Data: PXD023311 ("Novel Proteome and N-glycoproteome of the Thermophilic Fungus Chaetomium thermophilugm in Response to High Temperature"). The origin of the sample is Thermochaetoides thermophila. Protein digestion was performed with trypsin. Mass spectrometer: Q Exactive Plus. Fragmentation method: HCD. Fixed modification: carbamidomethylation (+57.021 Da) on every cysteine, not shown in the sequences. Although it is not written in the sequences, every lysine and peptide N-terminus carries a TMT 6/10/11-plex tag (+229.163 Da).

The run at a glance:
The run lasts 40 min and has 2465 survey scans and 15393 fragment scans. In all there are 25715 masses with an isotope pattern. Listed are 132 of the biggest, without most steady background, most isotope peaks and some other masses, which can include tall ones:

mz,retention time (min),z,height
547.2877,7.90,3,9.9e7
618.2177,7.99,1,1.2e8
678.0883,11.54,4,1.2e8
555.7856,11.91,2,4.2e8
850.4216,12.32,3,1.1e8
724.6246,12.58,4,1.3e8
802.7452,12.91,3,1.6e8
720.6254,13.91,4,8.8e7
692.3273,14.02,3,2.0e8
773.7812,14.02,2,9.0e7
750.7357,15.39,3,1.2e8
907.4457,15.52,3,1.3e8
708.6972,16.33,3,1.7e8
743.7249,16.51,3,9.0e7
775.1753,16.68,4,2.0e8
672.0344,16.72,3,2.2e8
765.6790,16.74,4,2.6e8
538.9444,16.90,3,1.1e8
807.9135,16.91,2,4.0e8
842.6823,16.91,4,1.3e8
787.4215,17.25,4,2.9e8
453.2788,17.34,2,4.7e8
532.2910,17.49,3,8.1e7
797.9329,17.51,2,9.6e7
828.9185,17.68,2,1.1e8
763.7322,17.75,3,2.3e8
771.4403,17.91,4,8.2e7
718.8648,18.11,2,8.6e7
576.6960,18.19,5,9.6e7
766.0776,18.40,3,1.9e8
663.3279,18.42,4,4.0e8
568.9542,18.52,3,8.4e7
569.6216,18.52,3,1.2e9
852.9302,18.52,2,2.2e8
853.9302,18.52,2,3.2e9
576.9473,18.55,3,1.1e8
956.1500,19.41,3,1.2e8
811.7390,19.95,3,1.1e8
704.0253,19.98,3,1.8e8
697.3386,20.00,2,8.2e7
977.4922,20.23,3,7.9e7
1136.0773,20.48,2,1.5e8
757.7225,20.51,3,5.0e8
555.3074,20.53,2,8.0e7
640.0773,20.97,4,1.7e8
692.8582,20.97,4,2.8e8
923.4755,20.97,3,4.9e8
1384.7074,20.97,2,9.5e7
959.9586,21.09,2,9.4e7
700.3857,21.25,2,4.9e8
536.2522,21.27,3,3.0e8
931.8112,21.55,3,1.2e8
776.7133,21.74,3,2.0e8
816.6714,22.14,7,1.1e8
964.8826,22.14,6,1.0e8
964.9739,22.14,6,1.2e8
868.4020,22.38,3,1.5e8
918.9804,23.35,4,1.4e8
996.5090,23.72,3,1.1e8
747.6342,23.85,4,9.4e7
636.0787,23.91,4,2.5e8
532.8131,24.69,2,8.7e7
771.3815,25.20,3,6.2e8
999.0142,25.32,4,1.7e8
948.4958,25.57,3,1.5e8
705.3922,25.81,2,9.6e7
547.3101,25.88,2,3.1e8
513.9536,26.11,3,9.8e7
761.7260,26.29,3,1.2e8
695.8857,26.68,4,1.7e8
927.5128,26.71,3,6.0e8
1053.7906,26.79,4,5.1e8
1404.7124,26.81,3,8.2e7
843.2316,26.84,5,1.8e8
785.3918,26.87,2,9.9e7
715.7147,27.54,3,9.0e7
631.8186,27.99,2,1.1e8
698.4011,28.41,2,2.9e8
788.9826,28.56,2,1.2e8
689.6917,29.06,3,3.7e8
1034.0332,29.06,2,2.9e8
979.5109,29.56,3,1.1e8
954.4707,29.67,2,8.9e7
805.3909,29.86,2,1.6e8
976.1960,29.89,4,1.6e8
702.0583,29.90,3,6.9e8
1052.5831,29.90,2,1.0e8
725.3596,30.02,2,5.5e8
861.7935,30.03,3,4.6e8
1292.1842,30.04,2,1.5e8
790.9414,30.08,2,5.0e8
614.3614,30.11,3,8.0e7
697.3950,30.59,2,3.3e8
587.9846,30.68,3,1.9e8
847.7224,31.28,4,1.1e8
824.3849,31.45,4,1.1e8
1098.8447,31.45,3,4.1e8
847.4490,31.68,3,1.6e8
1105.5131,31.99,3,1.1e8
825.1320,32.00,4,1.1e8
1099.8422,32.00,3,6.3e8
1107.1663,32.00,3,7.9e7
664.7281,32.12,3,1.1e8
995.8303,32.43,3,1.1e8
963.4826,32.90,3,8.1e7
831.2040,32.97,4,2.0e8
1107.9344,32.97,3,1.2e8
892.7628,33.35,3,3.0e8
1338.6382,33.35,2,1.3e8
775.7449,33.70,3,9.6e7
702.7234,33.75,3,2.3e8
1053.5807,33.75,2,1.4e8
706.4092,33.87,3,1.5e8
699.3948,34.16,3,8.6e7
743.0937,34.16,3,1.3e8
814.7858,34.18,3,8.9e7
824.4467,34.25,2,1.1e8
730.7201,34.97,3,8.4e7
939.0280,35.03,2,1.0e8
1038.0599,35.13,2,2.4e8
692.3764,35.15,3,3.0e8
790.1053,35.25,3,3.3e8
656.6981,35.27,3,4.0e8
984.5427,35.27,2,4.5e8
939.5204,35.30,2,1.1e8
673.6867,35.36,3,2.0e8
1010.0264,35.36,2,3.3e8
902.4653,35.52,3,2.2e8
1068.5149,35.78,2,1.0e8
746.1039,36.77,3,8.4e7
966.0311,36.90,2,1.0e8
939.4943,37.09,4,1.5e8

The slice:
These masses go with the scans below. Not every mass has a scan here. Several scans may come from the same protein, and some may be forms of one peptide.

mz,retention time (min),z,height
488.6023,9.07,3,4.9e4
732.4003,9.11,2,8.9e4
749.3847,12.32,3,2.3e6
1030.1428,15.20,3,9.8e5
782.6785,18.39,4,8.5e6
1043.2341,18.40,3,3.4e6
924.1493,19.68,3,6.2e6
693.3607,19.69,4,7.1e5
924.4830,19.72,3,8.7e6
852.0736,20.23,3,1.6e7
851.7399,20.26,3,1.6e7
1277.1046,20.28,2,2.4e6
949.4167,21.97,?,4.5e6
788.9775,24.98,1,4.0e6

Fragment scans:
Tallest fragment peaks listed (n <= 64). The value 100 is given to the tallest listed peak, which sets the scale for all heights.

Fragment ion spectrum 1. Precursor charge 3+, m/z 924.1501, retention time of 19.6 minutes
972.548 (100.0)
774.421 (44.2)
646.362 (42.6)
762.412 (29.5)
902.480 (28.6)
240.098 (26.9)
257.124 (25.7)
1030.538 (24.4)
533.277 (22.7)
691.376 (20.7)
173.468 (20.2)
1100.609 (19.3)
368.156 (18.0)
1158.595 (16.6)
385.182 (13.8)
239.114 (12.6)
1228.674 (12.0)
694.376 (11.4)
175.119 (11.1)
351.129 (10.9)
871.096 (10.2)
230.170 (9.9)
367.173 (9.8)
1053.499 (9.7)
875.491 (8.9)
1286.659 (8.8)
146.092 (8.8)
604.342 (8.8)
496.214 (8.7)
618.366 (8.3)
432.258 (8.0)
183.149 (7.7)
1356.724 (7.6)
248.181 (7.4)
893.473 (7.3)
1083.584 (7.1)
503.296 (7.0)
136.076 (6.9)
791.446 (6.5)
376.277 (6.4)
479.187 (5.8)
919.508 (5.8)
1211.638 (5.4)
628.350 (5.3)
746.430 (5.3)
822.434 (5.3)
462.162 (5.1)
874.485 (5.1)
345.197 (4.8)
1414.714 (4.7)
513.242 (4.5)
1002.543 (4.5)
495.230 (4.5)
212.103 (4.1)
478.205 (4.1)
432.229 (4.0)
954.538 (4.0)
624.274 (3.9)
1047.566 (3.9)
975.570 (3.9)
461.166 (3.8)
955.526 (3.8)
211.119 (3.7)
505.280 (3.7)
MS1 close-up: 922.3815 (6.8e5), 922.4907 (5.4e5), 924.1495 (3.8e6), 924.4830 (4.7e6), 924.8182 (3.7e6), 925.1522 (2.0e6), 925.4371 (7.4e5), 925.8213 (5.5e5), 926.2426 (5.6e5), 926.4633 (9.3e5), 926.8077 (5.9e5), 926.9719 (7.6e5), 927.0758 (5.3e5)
First choice: DSTIQQQQQQQQQPIASTAGSIR, probability 99%
Source protein: Uncharacterized protein (CTHT_0043980, G0S8Z4, Chaetomium thermophilum)
Peak labels: 175.119 (y1), 230.170 (whole tag), 257.124 (int(QQ)), 345.197 (b1), 385.182 (int(QQQ)), 432.229 (b2), 432.258 (y4), 503.296 (y5), 505.280 (a3), 513.242 (int(QQQQ)), 533.277 (b3), 604.342 (y6), 618.366 (a4), 628.350 (b4-H2O), 646.362 (b4), 691.376 (y7), 746.430 (a5), 762.412 (y8), 774.421 (b5), 874.485 (a6), 875.491 (y9), 902.480 (b6), 954.538 (y10-H2O), 955.526 (y10-NH3), 972.548 (y10), 1002.543 (a7), 1030.538 (b7), 1083.584 (y11-NH3), 1100.609 (y11), 1158.595 (b8), 1211.638 (y12-NH3), 1228.674 (y12), 1286.659 (b9), 1356.724 (y13), 1414.714 (b10)

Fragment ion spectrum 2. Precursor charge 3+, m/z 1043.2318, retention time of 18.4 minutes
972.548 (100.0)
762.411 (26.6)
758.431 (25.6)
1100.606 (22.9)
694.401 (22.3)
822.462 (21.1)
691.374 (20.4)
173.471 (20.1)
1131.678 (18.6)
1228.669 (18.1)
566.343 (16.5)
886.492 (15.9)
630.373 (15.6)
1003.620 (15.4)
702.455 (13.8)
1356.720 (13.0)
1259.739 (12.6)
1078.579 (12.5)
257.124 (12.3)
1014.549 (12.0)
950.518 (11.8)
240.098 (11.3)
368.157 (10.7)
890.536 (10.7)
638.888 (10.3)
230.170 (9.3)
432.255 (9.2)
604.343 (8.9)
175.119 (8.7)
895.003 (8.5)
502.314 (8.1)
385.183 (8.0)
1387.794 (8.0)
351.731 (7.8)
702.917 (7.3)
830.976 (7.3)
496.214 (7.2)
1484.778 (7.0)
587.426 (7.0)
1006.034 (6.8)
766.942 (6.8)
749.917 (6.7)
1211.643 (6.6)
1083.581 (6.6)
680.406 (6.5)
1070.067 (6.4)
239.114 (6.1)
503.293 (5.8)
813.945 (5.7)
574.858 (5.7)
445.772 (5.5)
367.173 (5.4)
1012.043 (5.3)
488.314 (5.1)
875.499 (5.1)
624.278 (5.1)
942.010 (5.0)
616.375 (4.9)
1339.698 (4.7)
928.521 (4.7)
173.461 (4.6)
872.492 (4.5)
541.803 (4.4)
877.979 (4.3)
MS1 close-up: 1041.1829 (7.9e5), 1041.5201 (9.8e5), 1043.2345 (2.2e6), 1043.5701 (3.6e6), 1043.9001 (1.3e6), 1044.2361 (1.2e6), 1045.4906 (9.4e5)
Against scan 1, this peptide measures about 357.25 Da heavier. Recurring here: that scan's y6, y7, y8, y9, y10, y11, y12 and y13. Shifted by that mass: scan 1's b1 to 702.455 (b2 here), b3 to 890.536 (b4 here), b4 to 1003.620 (b5 here), b5 to 1131.678 (b6 here), b6 to 1259.739 (b7 here).
First choice: KDSTIQQQQQQQQQPIASTAGSIR, probability 99%
Source protein: Uncharacterized protein (CTHT_0043980, G0S8Z4, Chaetomium thermophilum)
Peak labels: 175.119 (y1), 230.170 (whole tag), 257.124 (int(QQ)), 351.731 (b2(2+)), 385.183 (int(QQQ)), 432.255 (y4), 445.772 (b4(2+)), 502.314 (b5(2+)), 503.293 (y5), 541.803 (y11-H2O(2+)), 566.343 (b6(2+)), 587.426 (b1), 604.343 (y6), 630.373 (b7(2+)), 691.374 (y7), 694.401 (b8(2+)), 702.455 (b2), 749.917 (b9-NH3(2+)), 758.431 (b9(2+)), 762.411 (y8), 813.945 (b10-NH3(2+)), 822.462 (b10(2+)), 875.499 (y9), 877.979 (b11-NH3(2+)), 886.492 (b11(2+)), 890.536 (b4), 942.010 (b12-NH3(2+)), 950.518 (b12(2+)), 972.548 (y10), 1003.620 (b5), 1006.034 (b13-NH3(2+)), 1014.549 (b13(2+)), 1070.067 (b14-NH3(2+)), 1078.579 (b14(2+)), 1083.581 (y11-NH3), 1100.606 (y11), 1131.678 (b6), 1211.643 (y12-NH3), 1228.669 (y12), 1259.739 (b7), 1339.698 (y13-NH3), 1356.720 (y13), 1387.794 (b8), 1484.778 (y14)

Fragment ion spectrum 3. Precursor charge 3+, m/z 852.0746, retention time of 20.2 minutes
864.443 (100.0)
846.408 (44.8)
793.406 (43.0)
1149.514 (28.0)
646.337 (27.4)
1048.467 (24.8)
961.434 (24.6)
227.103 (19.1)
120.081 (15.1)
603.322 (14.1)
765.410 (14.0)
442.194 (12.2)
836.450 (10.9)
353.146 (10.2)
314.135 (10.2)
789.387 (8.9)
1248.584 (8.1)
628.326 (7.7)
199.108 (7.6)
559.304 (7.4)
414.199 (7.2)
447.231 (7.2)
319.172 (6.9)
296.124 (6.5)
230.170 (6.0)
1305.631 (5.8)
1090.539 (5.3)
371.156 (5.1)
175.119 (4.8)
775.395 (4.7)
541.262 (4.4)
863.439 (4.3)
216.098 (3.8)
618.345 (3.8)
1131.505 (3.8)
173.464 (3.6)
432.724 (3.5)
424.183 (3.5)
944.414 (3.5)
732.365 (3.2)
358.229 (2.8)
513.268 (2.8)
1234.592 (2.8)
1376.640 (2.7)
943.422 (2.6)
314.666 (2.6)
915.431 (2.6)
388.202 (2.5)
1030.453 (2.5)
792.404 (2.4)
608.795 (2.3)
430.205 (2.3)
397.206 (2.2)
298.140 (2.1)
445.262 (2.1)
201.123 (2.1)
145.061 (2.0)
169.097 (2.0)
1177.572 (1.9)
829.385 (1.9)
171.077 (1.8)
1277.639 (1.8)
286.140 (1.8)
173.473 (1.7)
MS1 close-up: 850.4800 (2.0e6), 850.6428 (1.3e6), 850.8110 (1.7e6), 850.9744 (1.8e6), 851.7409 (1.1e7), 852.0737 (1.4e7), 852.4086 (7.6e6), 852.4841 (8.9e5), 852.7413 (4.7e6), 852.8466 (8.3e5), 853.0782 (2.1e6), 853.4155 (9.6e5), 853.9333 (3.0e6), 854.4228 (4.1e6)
First choice: GASNSFAPESGAVTSN(+0.98)GGEGVQGSR at M+1, probability 90%
Source protein: Uncharacterized protein (CTHT_0043980, G0S8Z4, Chaetomium thermophilum)
Peak labels: 120.081 (imm. F), 145.061 (int(SG)), 169.097 (int(AP)), 175.119 (y1), 199.108 (int(PE-CO)), 201.123 (int(VT)), 216.098 (int(SGA)), 227.103 (int(PE)), 230.170 (whole tag), 286.140 (int(EGV)), 296.124 (int(PES-H2O)), 298.140 (int(APE)), 314.135 (int(PES)), 319.172 (y3), 358.229 (b2), 371.156 (int(PESG)), 414.199 (int(EGVQ)), 430.205 (y4-NH3), 442.194 (int(PESGA)), 445.262 (b3), 447.231 (y4), 541.262 (int(PESGAV)), 559.304 (b4), 603.322 (y6), 618.345 (a5), 628.326 (b5-H2O), 646.337 (b5), 732.365 (y7), 765.410 (a6), 775.395 (b6-H2O), 789.387 (y8), 793.406 (b6), 829.385 (y9-NH3), 836.450 (a7), 846.408 (y9), 864.443 (b7), 943.422 (y10-H2O), 944.414 (y10-NH3), 961.434 (y10), 1030.453 (y11-H2O), 1048.467 (y11), 1090.539 (b9), 1131.505 (y12-H2O), 1149.514 (y12), 1177.572 (b10), 1234.592 (b11), 1248.584 (y13), 1277.639 (a12), 1305.631 (b12), 1376.640 (y15)

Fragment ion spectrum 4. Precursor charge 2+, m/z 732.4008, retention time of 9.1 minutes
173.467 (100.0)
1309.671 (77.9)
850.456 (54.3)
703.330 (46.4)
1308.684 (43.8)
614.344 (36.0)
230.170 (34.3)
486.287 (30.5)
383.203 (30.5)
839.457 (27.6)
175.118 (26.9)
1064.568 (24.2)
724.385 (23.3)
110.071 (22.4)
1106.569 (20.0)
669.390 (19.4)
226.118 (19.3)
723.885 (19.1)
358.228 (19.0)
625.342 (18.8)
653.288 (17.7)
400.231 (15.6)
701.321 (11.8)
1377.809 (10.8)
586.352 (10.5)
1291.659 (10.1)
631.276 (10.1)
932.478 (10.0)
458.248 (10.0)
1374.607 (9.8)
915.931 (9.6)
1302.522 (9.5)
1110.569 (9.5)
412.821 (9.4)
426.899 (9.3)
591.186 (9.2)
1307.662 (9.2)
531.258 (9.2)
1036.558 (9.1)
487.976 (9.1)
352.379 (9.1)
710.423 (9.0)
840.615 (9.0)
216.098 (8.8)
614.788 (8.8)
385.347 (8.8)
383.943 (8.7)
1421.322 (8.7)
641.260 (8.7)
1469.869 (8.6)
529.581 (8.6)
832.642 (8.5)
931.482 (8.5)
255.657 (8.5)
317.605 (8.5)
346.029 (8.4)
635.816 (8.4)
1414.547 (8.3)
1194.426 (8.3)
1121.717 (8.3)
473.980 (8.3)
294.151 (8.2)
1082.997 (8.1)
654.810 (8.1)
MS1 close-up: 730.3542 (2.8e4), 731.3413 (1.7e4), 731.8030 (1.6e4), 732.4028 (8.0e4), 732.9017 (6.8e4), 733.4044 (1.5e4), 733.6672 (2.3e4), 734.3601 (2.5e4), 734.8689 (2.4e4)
First choice: QQQPQPQPQR, probability 99%
Source protein: BZIP transcription factor (CTHT_0008490, G0S025, Chaetomium thermophilum)
Peak labels: 175.118 (y1), 230.170 (whole tag), 358.228 (b1), 383.203 (y3-NH3), 400.231 (y3), 486.287 (b2), 586.352 (a3), 614.344 (b3), 625.342 (y5), 723.885 (precursor-NH3(2+)), 724.385 (precursor-NH3(2+) iso1), 839.457 (b5), 850.456 (y7), 1064.568 (b7), 1106.569 (y9)

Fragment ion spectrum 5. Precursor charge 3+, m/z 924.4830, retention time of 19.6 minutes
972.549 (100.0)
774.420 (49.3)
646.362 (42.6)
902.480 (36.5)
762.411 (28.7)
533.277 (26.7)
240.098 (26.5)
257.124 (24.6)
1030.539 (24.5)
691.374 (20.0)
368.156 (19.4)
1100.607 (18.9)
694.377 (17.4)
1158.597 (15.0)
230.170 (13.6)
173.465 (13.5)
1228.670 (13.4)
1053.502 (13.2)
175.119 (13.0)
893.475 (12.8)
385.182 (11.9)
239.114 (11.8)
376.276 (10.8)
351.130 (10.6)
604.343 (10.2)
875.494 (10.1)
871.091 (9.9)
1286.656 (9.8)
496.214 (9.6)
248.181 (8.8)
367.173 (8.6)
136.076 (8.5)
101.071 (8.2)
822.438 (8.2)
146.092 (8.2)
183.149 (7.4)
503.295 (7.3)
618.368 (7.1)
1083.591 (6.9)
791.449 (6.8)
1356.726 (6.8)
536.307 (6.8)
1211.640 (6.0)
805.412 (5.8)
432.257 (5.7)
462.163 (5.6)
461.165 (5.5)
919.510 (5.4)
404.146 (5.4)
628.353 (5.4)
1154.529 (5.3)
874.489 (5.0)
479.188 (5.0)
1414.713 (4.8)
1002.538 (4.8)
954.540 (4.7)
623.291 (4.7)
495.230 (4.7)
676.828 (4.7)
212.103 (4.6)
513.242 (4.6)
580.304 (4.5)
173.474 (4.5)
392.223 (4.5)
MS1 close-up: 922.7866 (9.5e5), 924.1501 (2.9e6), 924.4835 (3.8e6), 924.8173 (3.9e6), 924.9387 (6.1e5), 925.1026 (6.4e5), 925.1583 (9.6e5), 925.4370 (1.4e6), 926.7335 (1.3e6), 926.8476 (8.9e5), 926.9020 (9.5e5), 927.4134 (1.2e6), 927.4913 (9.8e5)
First choice: DSTIQQQQQQQQQPIASTAGSIR at M+1, probability 99%
Source protein: Uncharacterized protein (CTHT_0043980, G0S8Z4, Chaetomium thermophilum)
Peak labels: 101.071 (imm. Q), 175.119 (y1), 230.170 (whole tag), 257.124 (int(QQ)), 385.182 (int(QQQ)), 432.257 (y4), 503.295 (y5), 513.242 (int(QQQQ)), 533.277 (b3), 604.343 (y6), 618.368 (a4), 628.353 (b4-H2O), 646.362 (b4), 691.374 (y7), 762.411 (y8), 774.420 (b5), 874.489 (a6), 875.494 (y9), 902.480 (b6), 954.540 (y10-H2O), 972.549 (y10), 1002.538 (a7), 1030.539 (b7), 1083.591 (y11-NH3), 1100.607 (y11), 1158.597 (b8), 1211.640 (y12-NH3), 1228.670 (y12), 1286.656 (b9), 1356.726 (y13), 1414.713 (b10)

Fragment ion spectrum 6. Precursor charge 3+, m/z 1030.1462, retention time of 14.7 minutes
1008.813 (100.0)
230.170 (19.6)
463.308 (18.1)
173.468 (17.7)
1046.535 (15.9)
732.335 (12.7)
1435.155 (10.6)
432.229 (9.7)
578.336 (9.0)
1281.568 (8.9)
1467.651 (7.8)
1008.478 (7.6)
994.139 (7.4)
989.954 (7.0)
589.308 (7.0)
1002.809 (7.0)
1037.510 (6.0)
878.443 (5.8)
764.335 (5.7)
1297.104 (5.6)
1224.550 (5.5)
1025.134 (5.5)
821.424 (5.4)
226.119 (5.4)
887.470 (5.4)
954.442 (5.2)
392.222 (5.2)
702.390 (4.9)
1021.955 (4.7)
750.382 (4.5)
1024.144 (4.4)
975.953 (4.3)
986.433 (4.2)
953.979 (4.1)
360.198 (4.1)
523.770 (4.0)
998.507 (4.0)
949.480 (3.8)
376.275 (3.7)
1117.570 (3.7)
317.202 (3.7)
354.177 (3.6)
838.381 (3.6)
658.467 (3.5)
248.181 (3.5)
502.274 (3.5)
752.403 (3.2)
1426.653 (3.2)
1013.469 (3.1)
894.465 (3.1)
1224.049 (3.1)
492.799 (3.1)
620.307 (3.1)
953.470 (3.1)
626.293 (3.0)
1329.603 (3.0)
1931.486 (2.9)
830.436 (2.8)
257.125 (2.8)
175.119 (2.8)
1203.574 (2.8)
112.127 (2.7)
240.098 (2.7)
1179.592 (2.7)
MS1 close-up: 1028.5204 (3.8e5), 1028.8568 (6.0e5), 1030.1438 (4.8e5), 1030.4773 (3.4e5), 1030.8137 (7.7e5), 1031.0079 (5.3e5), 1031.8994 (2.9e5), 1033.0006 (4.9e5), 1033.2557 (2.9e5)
First choice: SDSTMSSM(+15.99)SRPDTANASAPAGAGDDSK, probability 90%; SDSTM(+15.99)SSMSRPDTANASAPAGAGDDSK, probability 10%
The peaks do not settle the modification site.
Source protein: Uncharacterized protein (CTHT_0043980, G0S8Z4, Chaetomium thermophilum)
Peak labels, assuming the first: 226.119 (int(PAG)), 230.170 (whole tag), 257.125 (int(ANA)), 317.202 (b1), 354.177 (int(PAGAG)), 376.275 (y1), 432.229 (b2), 463.308 (y2), 523.770 (y9(2+)), 578.336 (y3), 620.307 (b4), 750.382 (y5), 764.335 (b12(2+)), 821.424 (y6), 838.381 (b6), 878.443 (y7), 949.480 (y8), 986.433 (b17(2+)), 1008.813 (precursor-CH4SO(3+)), 1021.955 (b18(2+)), 1024.144 (precursor-H2O(3+)), 1046.535 (y9), 1117.570 (y10)

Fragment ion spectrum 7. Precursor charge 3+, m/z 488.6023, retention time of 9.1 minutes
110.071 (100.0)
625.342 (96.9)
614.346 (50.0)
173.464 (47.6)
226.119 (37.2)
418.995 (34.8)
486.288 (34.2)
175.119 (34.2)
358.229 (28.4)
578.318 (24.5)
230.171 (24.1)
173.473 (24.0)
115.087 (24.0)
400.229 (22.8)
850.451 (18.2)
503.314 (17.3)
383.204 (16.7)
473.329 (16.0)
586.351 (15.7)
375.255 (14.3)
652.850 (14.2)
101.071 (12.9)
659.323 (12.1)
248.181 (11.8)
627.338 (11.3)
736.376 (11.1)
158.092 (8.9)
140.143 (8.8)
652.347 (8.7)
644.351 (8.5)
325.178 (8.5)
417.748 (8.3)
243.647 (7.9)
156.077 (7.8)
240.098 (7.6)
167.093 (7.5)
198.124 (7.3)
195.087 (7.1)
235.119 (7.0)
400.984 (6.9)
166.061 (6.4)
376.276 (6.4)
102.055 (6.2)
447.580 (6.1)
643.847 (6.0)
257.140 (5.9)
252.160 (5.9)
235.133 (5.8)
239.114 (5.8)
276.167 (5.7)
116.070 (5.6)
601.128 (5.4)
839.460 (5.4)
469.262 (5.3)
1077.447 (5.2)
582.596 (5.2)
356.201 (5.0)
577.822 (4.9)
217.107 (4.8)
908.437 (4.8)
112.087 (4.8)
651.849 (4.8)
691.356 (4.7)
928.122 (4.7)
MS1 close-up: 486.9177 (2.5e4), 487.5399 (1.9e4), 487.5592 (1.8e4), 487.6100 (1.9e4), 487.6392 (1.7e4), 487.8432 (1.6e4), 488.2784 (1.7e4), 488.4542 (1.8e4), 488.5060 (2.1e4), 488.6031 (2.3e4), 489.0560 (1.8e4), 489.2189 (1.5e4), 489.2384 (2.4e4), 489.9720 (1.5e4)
The same neutral mass as scan 4, in a different charge state and at about the same time. Recurring here: that scan's b1, b2, b3, b5, y1, y3, y5 and y7.
First choice: QQQPQPQPQR, probability 99%
Source protein: BZIP transcription factor (CTHT_0008490, G0S025, Chaetomium thermophilum)
Peak labels: 101.071 (imm. Q), 112.087 (imm. R-NH3), 158.092 (y1-NH3), 175.119 (y1), 230.171 (whole tag), 358.229 (b1), 383.204 (y3-NH3), 400.229 (y3), 469.262 (b2-NH3), 486.288 (b2), 586.351 (a3), 614.346 (b3), 625.342 (y5), 736.376 (y6-NH3), 839.460 (b5), 850.451 (y7)

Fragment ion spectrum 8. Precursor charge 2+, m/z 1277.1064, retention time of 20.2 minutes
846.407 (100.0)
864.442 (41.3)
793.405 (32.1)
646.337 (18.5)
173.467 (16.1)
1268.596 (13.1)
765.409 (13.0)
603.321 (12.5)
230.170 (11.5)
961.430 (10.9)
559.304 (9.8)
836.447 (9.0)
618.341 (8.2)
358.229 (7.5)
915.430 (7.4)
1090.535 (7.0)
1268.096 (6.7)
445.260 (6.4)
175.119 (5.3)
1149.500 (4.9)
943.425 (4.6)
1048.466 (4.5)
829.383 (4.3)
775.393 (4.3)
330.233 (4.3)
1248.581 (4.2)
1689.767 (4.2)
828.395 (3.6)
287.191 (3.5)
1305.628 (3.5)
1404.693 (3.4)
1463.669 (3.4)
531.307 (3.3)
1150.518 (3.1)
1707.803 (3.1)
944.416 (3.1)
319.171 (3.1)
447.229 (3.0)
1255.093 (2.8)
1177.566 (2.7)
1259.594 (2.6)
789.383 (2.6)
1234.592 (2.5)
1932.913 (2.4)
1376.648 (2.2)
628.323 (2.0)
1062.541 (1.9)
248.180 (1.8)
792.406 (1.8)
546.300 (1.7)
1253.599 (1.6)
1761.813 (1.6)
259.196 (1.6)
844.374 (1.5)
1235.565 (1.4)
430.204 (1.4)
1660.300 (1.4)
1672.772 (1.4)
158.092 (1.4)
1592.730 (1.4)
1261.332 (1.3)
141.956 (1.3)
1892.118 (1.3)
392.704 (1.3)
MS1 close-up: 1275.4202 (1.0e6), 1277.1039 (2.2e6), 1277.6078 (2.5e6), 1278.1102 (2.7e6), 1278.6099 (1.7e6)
First choice: GASNSFAPESGAVTSN(+0.98)GGEGVQGSR, probability 99%
Source protein: Uncharacterized protein (CTHT_0043980, G0S8Z4, Chaetomium thermophilum)
Peak labels: 158.092 (y1-NH3), 175.119 (y1), 230.170 (whole tag), 259.196 (a1), 287.191 (b1), 319.171 (y3), 330.233 (a2), 358.229 (b2), 430.204 (y4-NH3), 445.260 (b3), 447.229 (y4), 531.307 (a4), 546.300 (y5), 559.304 (b4), 603.321 (y6), 618.341 (a5), 628.323 (b5-H2O), 646.337 (b5), 765.409 (a6), 775.393 (b6-H2O), 789.383 (y8), 793.405 (b6), 828.395 (y9-H2O), 829.383 (y9-NH3), 836.447 (a7), 846.407 (y9), 864.442 (b7), 943.425 (y10-H2O), 961.430 (y10), 1048.466 (y11), 1062.541 (a9), 1090.535 (b9), 1177.566 (b10), 1234.592 (b11), 1248.581 (y13), 1268.096 (precursor-H2O(2+)), 1268.596 (precursor-NH3(2+)), 1305.628 (b12), 1376.648 (y15), 1404.693 (b13), 1463.669 (y16), 1689.767 (y18), 1707.803 (b16)

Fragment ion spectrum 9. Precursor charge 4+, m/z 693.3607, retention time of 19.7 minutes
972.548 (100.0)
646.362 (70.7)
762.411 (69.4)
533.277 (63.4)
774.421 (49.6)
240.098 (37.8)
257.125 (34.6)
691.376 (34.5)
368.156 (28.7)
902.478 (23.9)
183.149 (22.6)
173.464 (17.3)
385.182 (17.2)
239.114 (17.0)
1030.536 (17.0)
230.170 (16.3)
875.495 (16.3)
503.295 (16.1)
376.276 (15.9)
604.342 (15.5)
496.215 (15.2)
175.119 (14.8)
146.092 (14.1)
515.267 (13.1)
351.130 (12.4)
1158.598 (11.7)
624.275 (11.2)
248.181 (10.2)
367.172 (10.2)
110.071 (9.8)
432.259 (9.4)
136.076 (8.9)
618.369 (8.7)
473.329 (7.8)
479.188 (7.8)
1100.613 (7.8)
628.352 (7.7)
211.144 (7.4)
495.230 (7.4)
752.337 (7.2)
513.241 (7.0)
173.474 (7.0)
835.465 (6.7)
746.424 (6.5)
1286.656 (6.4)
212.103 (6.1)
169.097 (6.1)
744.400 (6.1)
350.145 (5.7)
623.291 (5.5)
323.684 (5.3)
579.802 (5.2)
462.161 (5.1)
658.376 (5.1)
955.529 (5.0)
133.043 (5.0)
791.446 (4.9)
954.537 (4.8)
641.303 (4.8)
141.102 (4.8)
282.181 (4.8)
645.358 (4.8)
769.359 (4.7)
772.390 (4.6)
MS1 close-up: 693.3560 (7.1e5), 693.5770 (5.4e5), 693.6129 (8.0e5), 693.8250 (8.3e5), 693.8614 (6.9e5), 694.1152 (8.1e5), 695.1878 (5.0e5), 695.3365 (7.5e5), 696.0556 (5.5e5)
Same neutral mass as scan 1, at another charge and at about the same time. Shared peaks include that scan's y4, y5, y6, y7, y8, y9, y10 and y11.
First choice: DSTIQQQQQQQQQPIASTAGSIR, probability 99%
Source protein: Uncharacterized protein (CTHT_0043980, G0S8Z4, Chaetomium thermophilum)
Peak labels: 175.119 (y1), 183.149 (int(PI-CO)), 211.144 (int(PI)), 230.170 (whole tag), 257.125 (int(QQ)), 282.181 (int(PIA)), 385.182 (int(QQQ)), 432.259 (y4), 503.295 (y5), 513.241 (int(QQQQ)), 515.267 (b3-H2O), 533.277 (b3), 604.342 (y6), 618.369 (a4), 628.352 (b4-H2O), 646.362 (b4), 691.376 (y7), 744.400 (y8-H2O), 746.424 (a5), 762.411 (y8), 774.421 (b5), 875.495 (y9), 902.478 (b6), 954.537 (y10-H2O), 955.529 (y10-NH3), 972.548 (y10), 1030.536 (b7), 1100.613 (y11), 1158.598 (b8), 1286.656 (b9)

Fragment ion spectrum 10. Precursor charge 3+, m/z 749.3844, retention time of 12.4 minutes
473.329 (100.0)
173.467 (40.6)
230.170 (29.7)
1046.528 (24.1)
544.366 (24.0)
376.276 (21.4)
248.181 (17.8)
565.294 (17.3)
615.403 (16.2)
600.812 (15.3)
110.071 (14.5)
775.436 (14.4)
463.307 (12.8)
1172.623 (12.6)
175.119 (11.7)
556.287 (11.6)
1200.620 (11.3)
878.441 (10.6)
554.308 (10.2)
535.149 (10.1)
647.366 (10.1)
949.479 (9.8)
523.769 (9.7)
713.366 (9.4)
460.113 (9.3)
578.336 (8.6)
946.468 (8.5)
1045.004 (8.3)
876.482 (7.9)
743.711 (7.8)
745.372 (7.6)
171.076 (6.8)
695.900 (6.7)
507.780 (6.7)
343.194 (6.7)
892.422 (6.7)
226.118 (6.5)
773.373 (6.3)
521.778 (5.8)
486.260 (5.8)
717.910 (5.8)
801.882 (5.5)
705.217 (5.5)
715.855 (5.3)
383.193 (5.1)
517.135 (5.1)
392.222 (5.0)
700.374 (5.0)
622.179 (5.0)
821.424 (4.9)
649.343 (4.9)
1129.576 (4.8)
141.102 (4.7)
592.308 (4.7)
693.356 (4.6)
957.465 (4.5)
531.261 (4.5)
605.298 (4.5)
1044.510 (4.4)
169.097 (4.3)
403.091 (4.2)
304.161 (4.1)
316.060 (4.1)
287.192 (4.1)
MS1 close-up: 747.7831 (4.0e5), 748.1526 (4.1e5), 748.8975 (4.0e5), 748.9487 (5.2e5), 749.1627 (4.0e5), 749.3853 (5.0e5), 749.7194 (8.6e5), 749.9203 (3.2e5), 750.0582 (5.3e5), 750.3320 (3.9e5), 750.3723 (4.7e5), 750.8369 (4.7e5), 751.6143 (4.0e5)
Compared with scan 6, this peptide measures about 842.29 Da lighter. Shared peaks include that scan's y1, y2, y3, y6, y7, y8, y9 and y9(2+). Shifted by that mass, divided by the ion's charge: that scan's b12(2+) to 343.194 (b4(2+) here), b17(2+) to 565.294 (b9(2+) here), b18(2+) to 600.812 (b10(2+) here).
First choice: SRPDTANASAPAGAGDDSK, probability 99%
Source protein: Uncharacterized protein (CTHT_0043980, G0S8Z4, Chaetomium thermophilum)
Peak labels: 226.118 (int(PAG)), 230.170 (whole tag), 343.194 (b4(2+)), 376.276 (y1), 463.307 (y2), 486.260 (b7(2+)), 521.778 (b8(2+)), 523.769 (y9(2+)), 556.287 (b9-H2O(2+)), 565.294 (b9(2+)), 578.336 (y3), 592.308 (b10-NH3(2+)), 600.812 (b10(2+)), 649.343 (b11(2+)), 693.356 (y4), 713.366 (b13(2+)), 743.711 (precursor-NH3(3+)), 821.424 (y6), 878.441 (y7), 892.422 (b17(2+)), 949.479 (y8), 1046.528 (y9), 1129.576 (b9), 1172.623 (a10), 1200.620 (b10)

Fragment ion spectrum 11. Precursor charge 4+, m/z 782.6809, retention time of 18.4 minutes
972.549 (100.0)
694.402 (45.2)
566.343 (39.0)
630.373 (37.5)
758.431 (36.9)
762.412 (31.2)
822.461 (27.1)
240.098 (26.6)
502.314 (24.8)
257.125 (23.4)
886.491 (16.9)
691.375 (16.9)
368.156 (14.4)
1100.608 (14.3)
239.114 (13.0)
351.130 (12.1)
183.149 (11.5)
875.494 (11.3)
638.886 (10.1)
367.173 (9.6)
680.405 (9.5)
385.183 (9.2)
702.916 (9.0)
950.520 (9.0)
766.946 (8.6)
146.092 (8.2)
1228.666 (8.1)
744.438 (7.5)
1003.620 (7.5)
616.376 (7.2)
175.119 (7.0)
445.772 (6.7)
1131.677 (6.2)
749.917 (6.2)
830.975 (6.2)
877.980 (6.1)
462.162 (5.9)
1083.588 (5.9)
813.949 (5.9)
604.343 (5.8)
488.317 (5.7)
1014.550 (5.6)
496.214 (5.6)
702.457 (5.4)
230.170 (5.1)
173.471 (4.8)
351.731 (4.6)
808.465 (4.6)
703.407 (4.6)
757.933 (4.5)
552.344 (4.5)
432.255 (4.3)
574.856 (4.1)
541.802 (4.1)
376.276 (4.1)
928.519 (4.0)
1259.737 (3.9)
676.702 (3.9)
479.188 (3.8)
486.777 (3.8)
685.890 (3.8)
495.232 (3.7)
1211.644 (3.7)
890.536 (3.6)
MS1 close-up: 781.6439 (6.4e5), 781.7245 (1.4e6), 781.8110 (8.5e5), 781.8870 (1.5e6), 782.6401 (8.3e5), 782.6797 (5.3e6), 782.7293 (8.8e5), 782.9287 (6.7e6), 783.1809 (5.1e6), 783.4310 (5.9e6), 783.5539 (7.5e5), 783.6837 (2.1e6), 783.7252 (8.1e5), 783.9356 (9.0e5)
The same neutral mass as scan 2, at another charge and at about the same time. Recurring here: scan 2's y4, y6, y7, y8, y9, y10, y11 and y12.
First choice: KDSTIQQQQQQQQQPIASTAGSIR, probability 99%
Source protein: Uncharacterized protein (CTHT_0043980, G0S8Z4, Chaetomium thermophilum)
Peak labels: 175.119 (y1), 230.170 (whole tag), 257.125 (int(QQ)), 351.731 (b2(2+)), 385.183 (int(QQQ)), 432.255 (y4), 445.772 (b4(2+)), 486.777 (y10(2+)), 502.314 (b5(2+)), 541.802 (y11-H2O(2+)), 566.343 (b6(2+)), 604.343 (y6), 630.373 (b7(2+)), 685.890 (b8-NH3(2+)), 691.375 (y7), 694.402 (b8(2+)), 702.457 (b2), 749.917 (b9-NH3(2+)), 758.431 (b9(2+)), 762.412 (y8), 813.949 (b10-NH3(2+)), 822.461 (b10(2+)), 875.494 (y9), 877.980 (b11-NH3(2+)), 886.491 (b11(2+)), 890.536 (b4), 950.520 (b12(2+)), 972.549 (y10), 1003.620 (b5), 1014.550 (b13(2+)), 1083.588 (y11-NH3), 1100.608 (y11), 1131.677 (b6), 1211.644 (y12-NH3), 1228.666 (y12), 1259.737 (b7)

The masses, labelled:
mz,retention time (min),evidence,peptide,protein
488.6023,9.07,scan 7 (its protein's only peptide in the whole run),QQQPQPQPQR,BZIP transcription factor (G0S025) (rests on one peptide)
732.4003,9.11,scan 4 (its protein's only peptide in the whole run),QQQPQPQPQR,BZIP transcription factor (G0S025) (rests on one peptide)
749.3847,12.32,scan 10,SRPDTANASAPAGAGDDSK,Uncharacterized protein (G0S8Z4)
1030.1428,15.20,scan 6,SDSTMSSM(+15.99)SRPDTANASAPAGAGDDSK (site uncertain),Uncharacterized protein (G0S8Z4)
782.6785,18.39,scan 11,KDSTIQQQQQQQQQPIASTAGSIR,Uncharacterized protein (G0S8Z4)
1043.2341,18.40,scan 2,KDSTIQQQQQQQQQPIASTAGSIR,Uncharacterized protein (G0S8Z4)
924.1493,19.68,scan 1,DSTIQQQQQQQQQPIASTAGSIR,Uncharacterized protein (G0S8Z4)
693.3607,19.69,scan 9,DSTIQQQQQQQQQPIASTAGSIR,Uncharacterized protein (G0S8Z4)
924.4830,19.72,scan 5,DSTIQQQQQQQQQPIASTAGSIR at M+1,Uncharacterized protein (G0S8Z4)
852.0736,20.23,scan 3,GASNSFAPESGAVTSN(+0.98)GGEGVQGSR at M+1,Uncharacterized protein (G0S8Z4)
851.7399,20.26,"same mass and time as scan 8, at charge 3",GASNSFAPESGAVTSN(+0.98)GGEGVQGSR,Uncharacterized protein (G0S8Z4)
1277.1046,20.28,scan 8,GASNSFAPESGAVTSN(+0.98)GGEGVQGSR,Uncharacterized protein (G0S8Z4)
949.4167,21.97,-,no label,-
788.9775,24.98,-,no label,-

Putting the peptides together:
- Scans 1, 2, 3, 5, 6, 8, 9, 10 and 11: 5 peptides of Uncharacterized protein (CTHT_0043980, G0S8Z4, Chaetomium thermophilum). These scans cover residues 95-118, 581-605 and 608-634 of its 705 residues.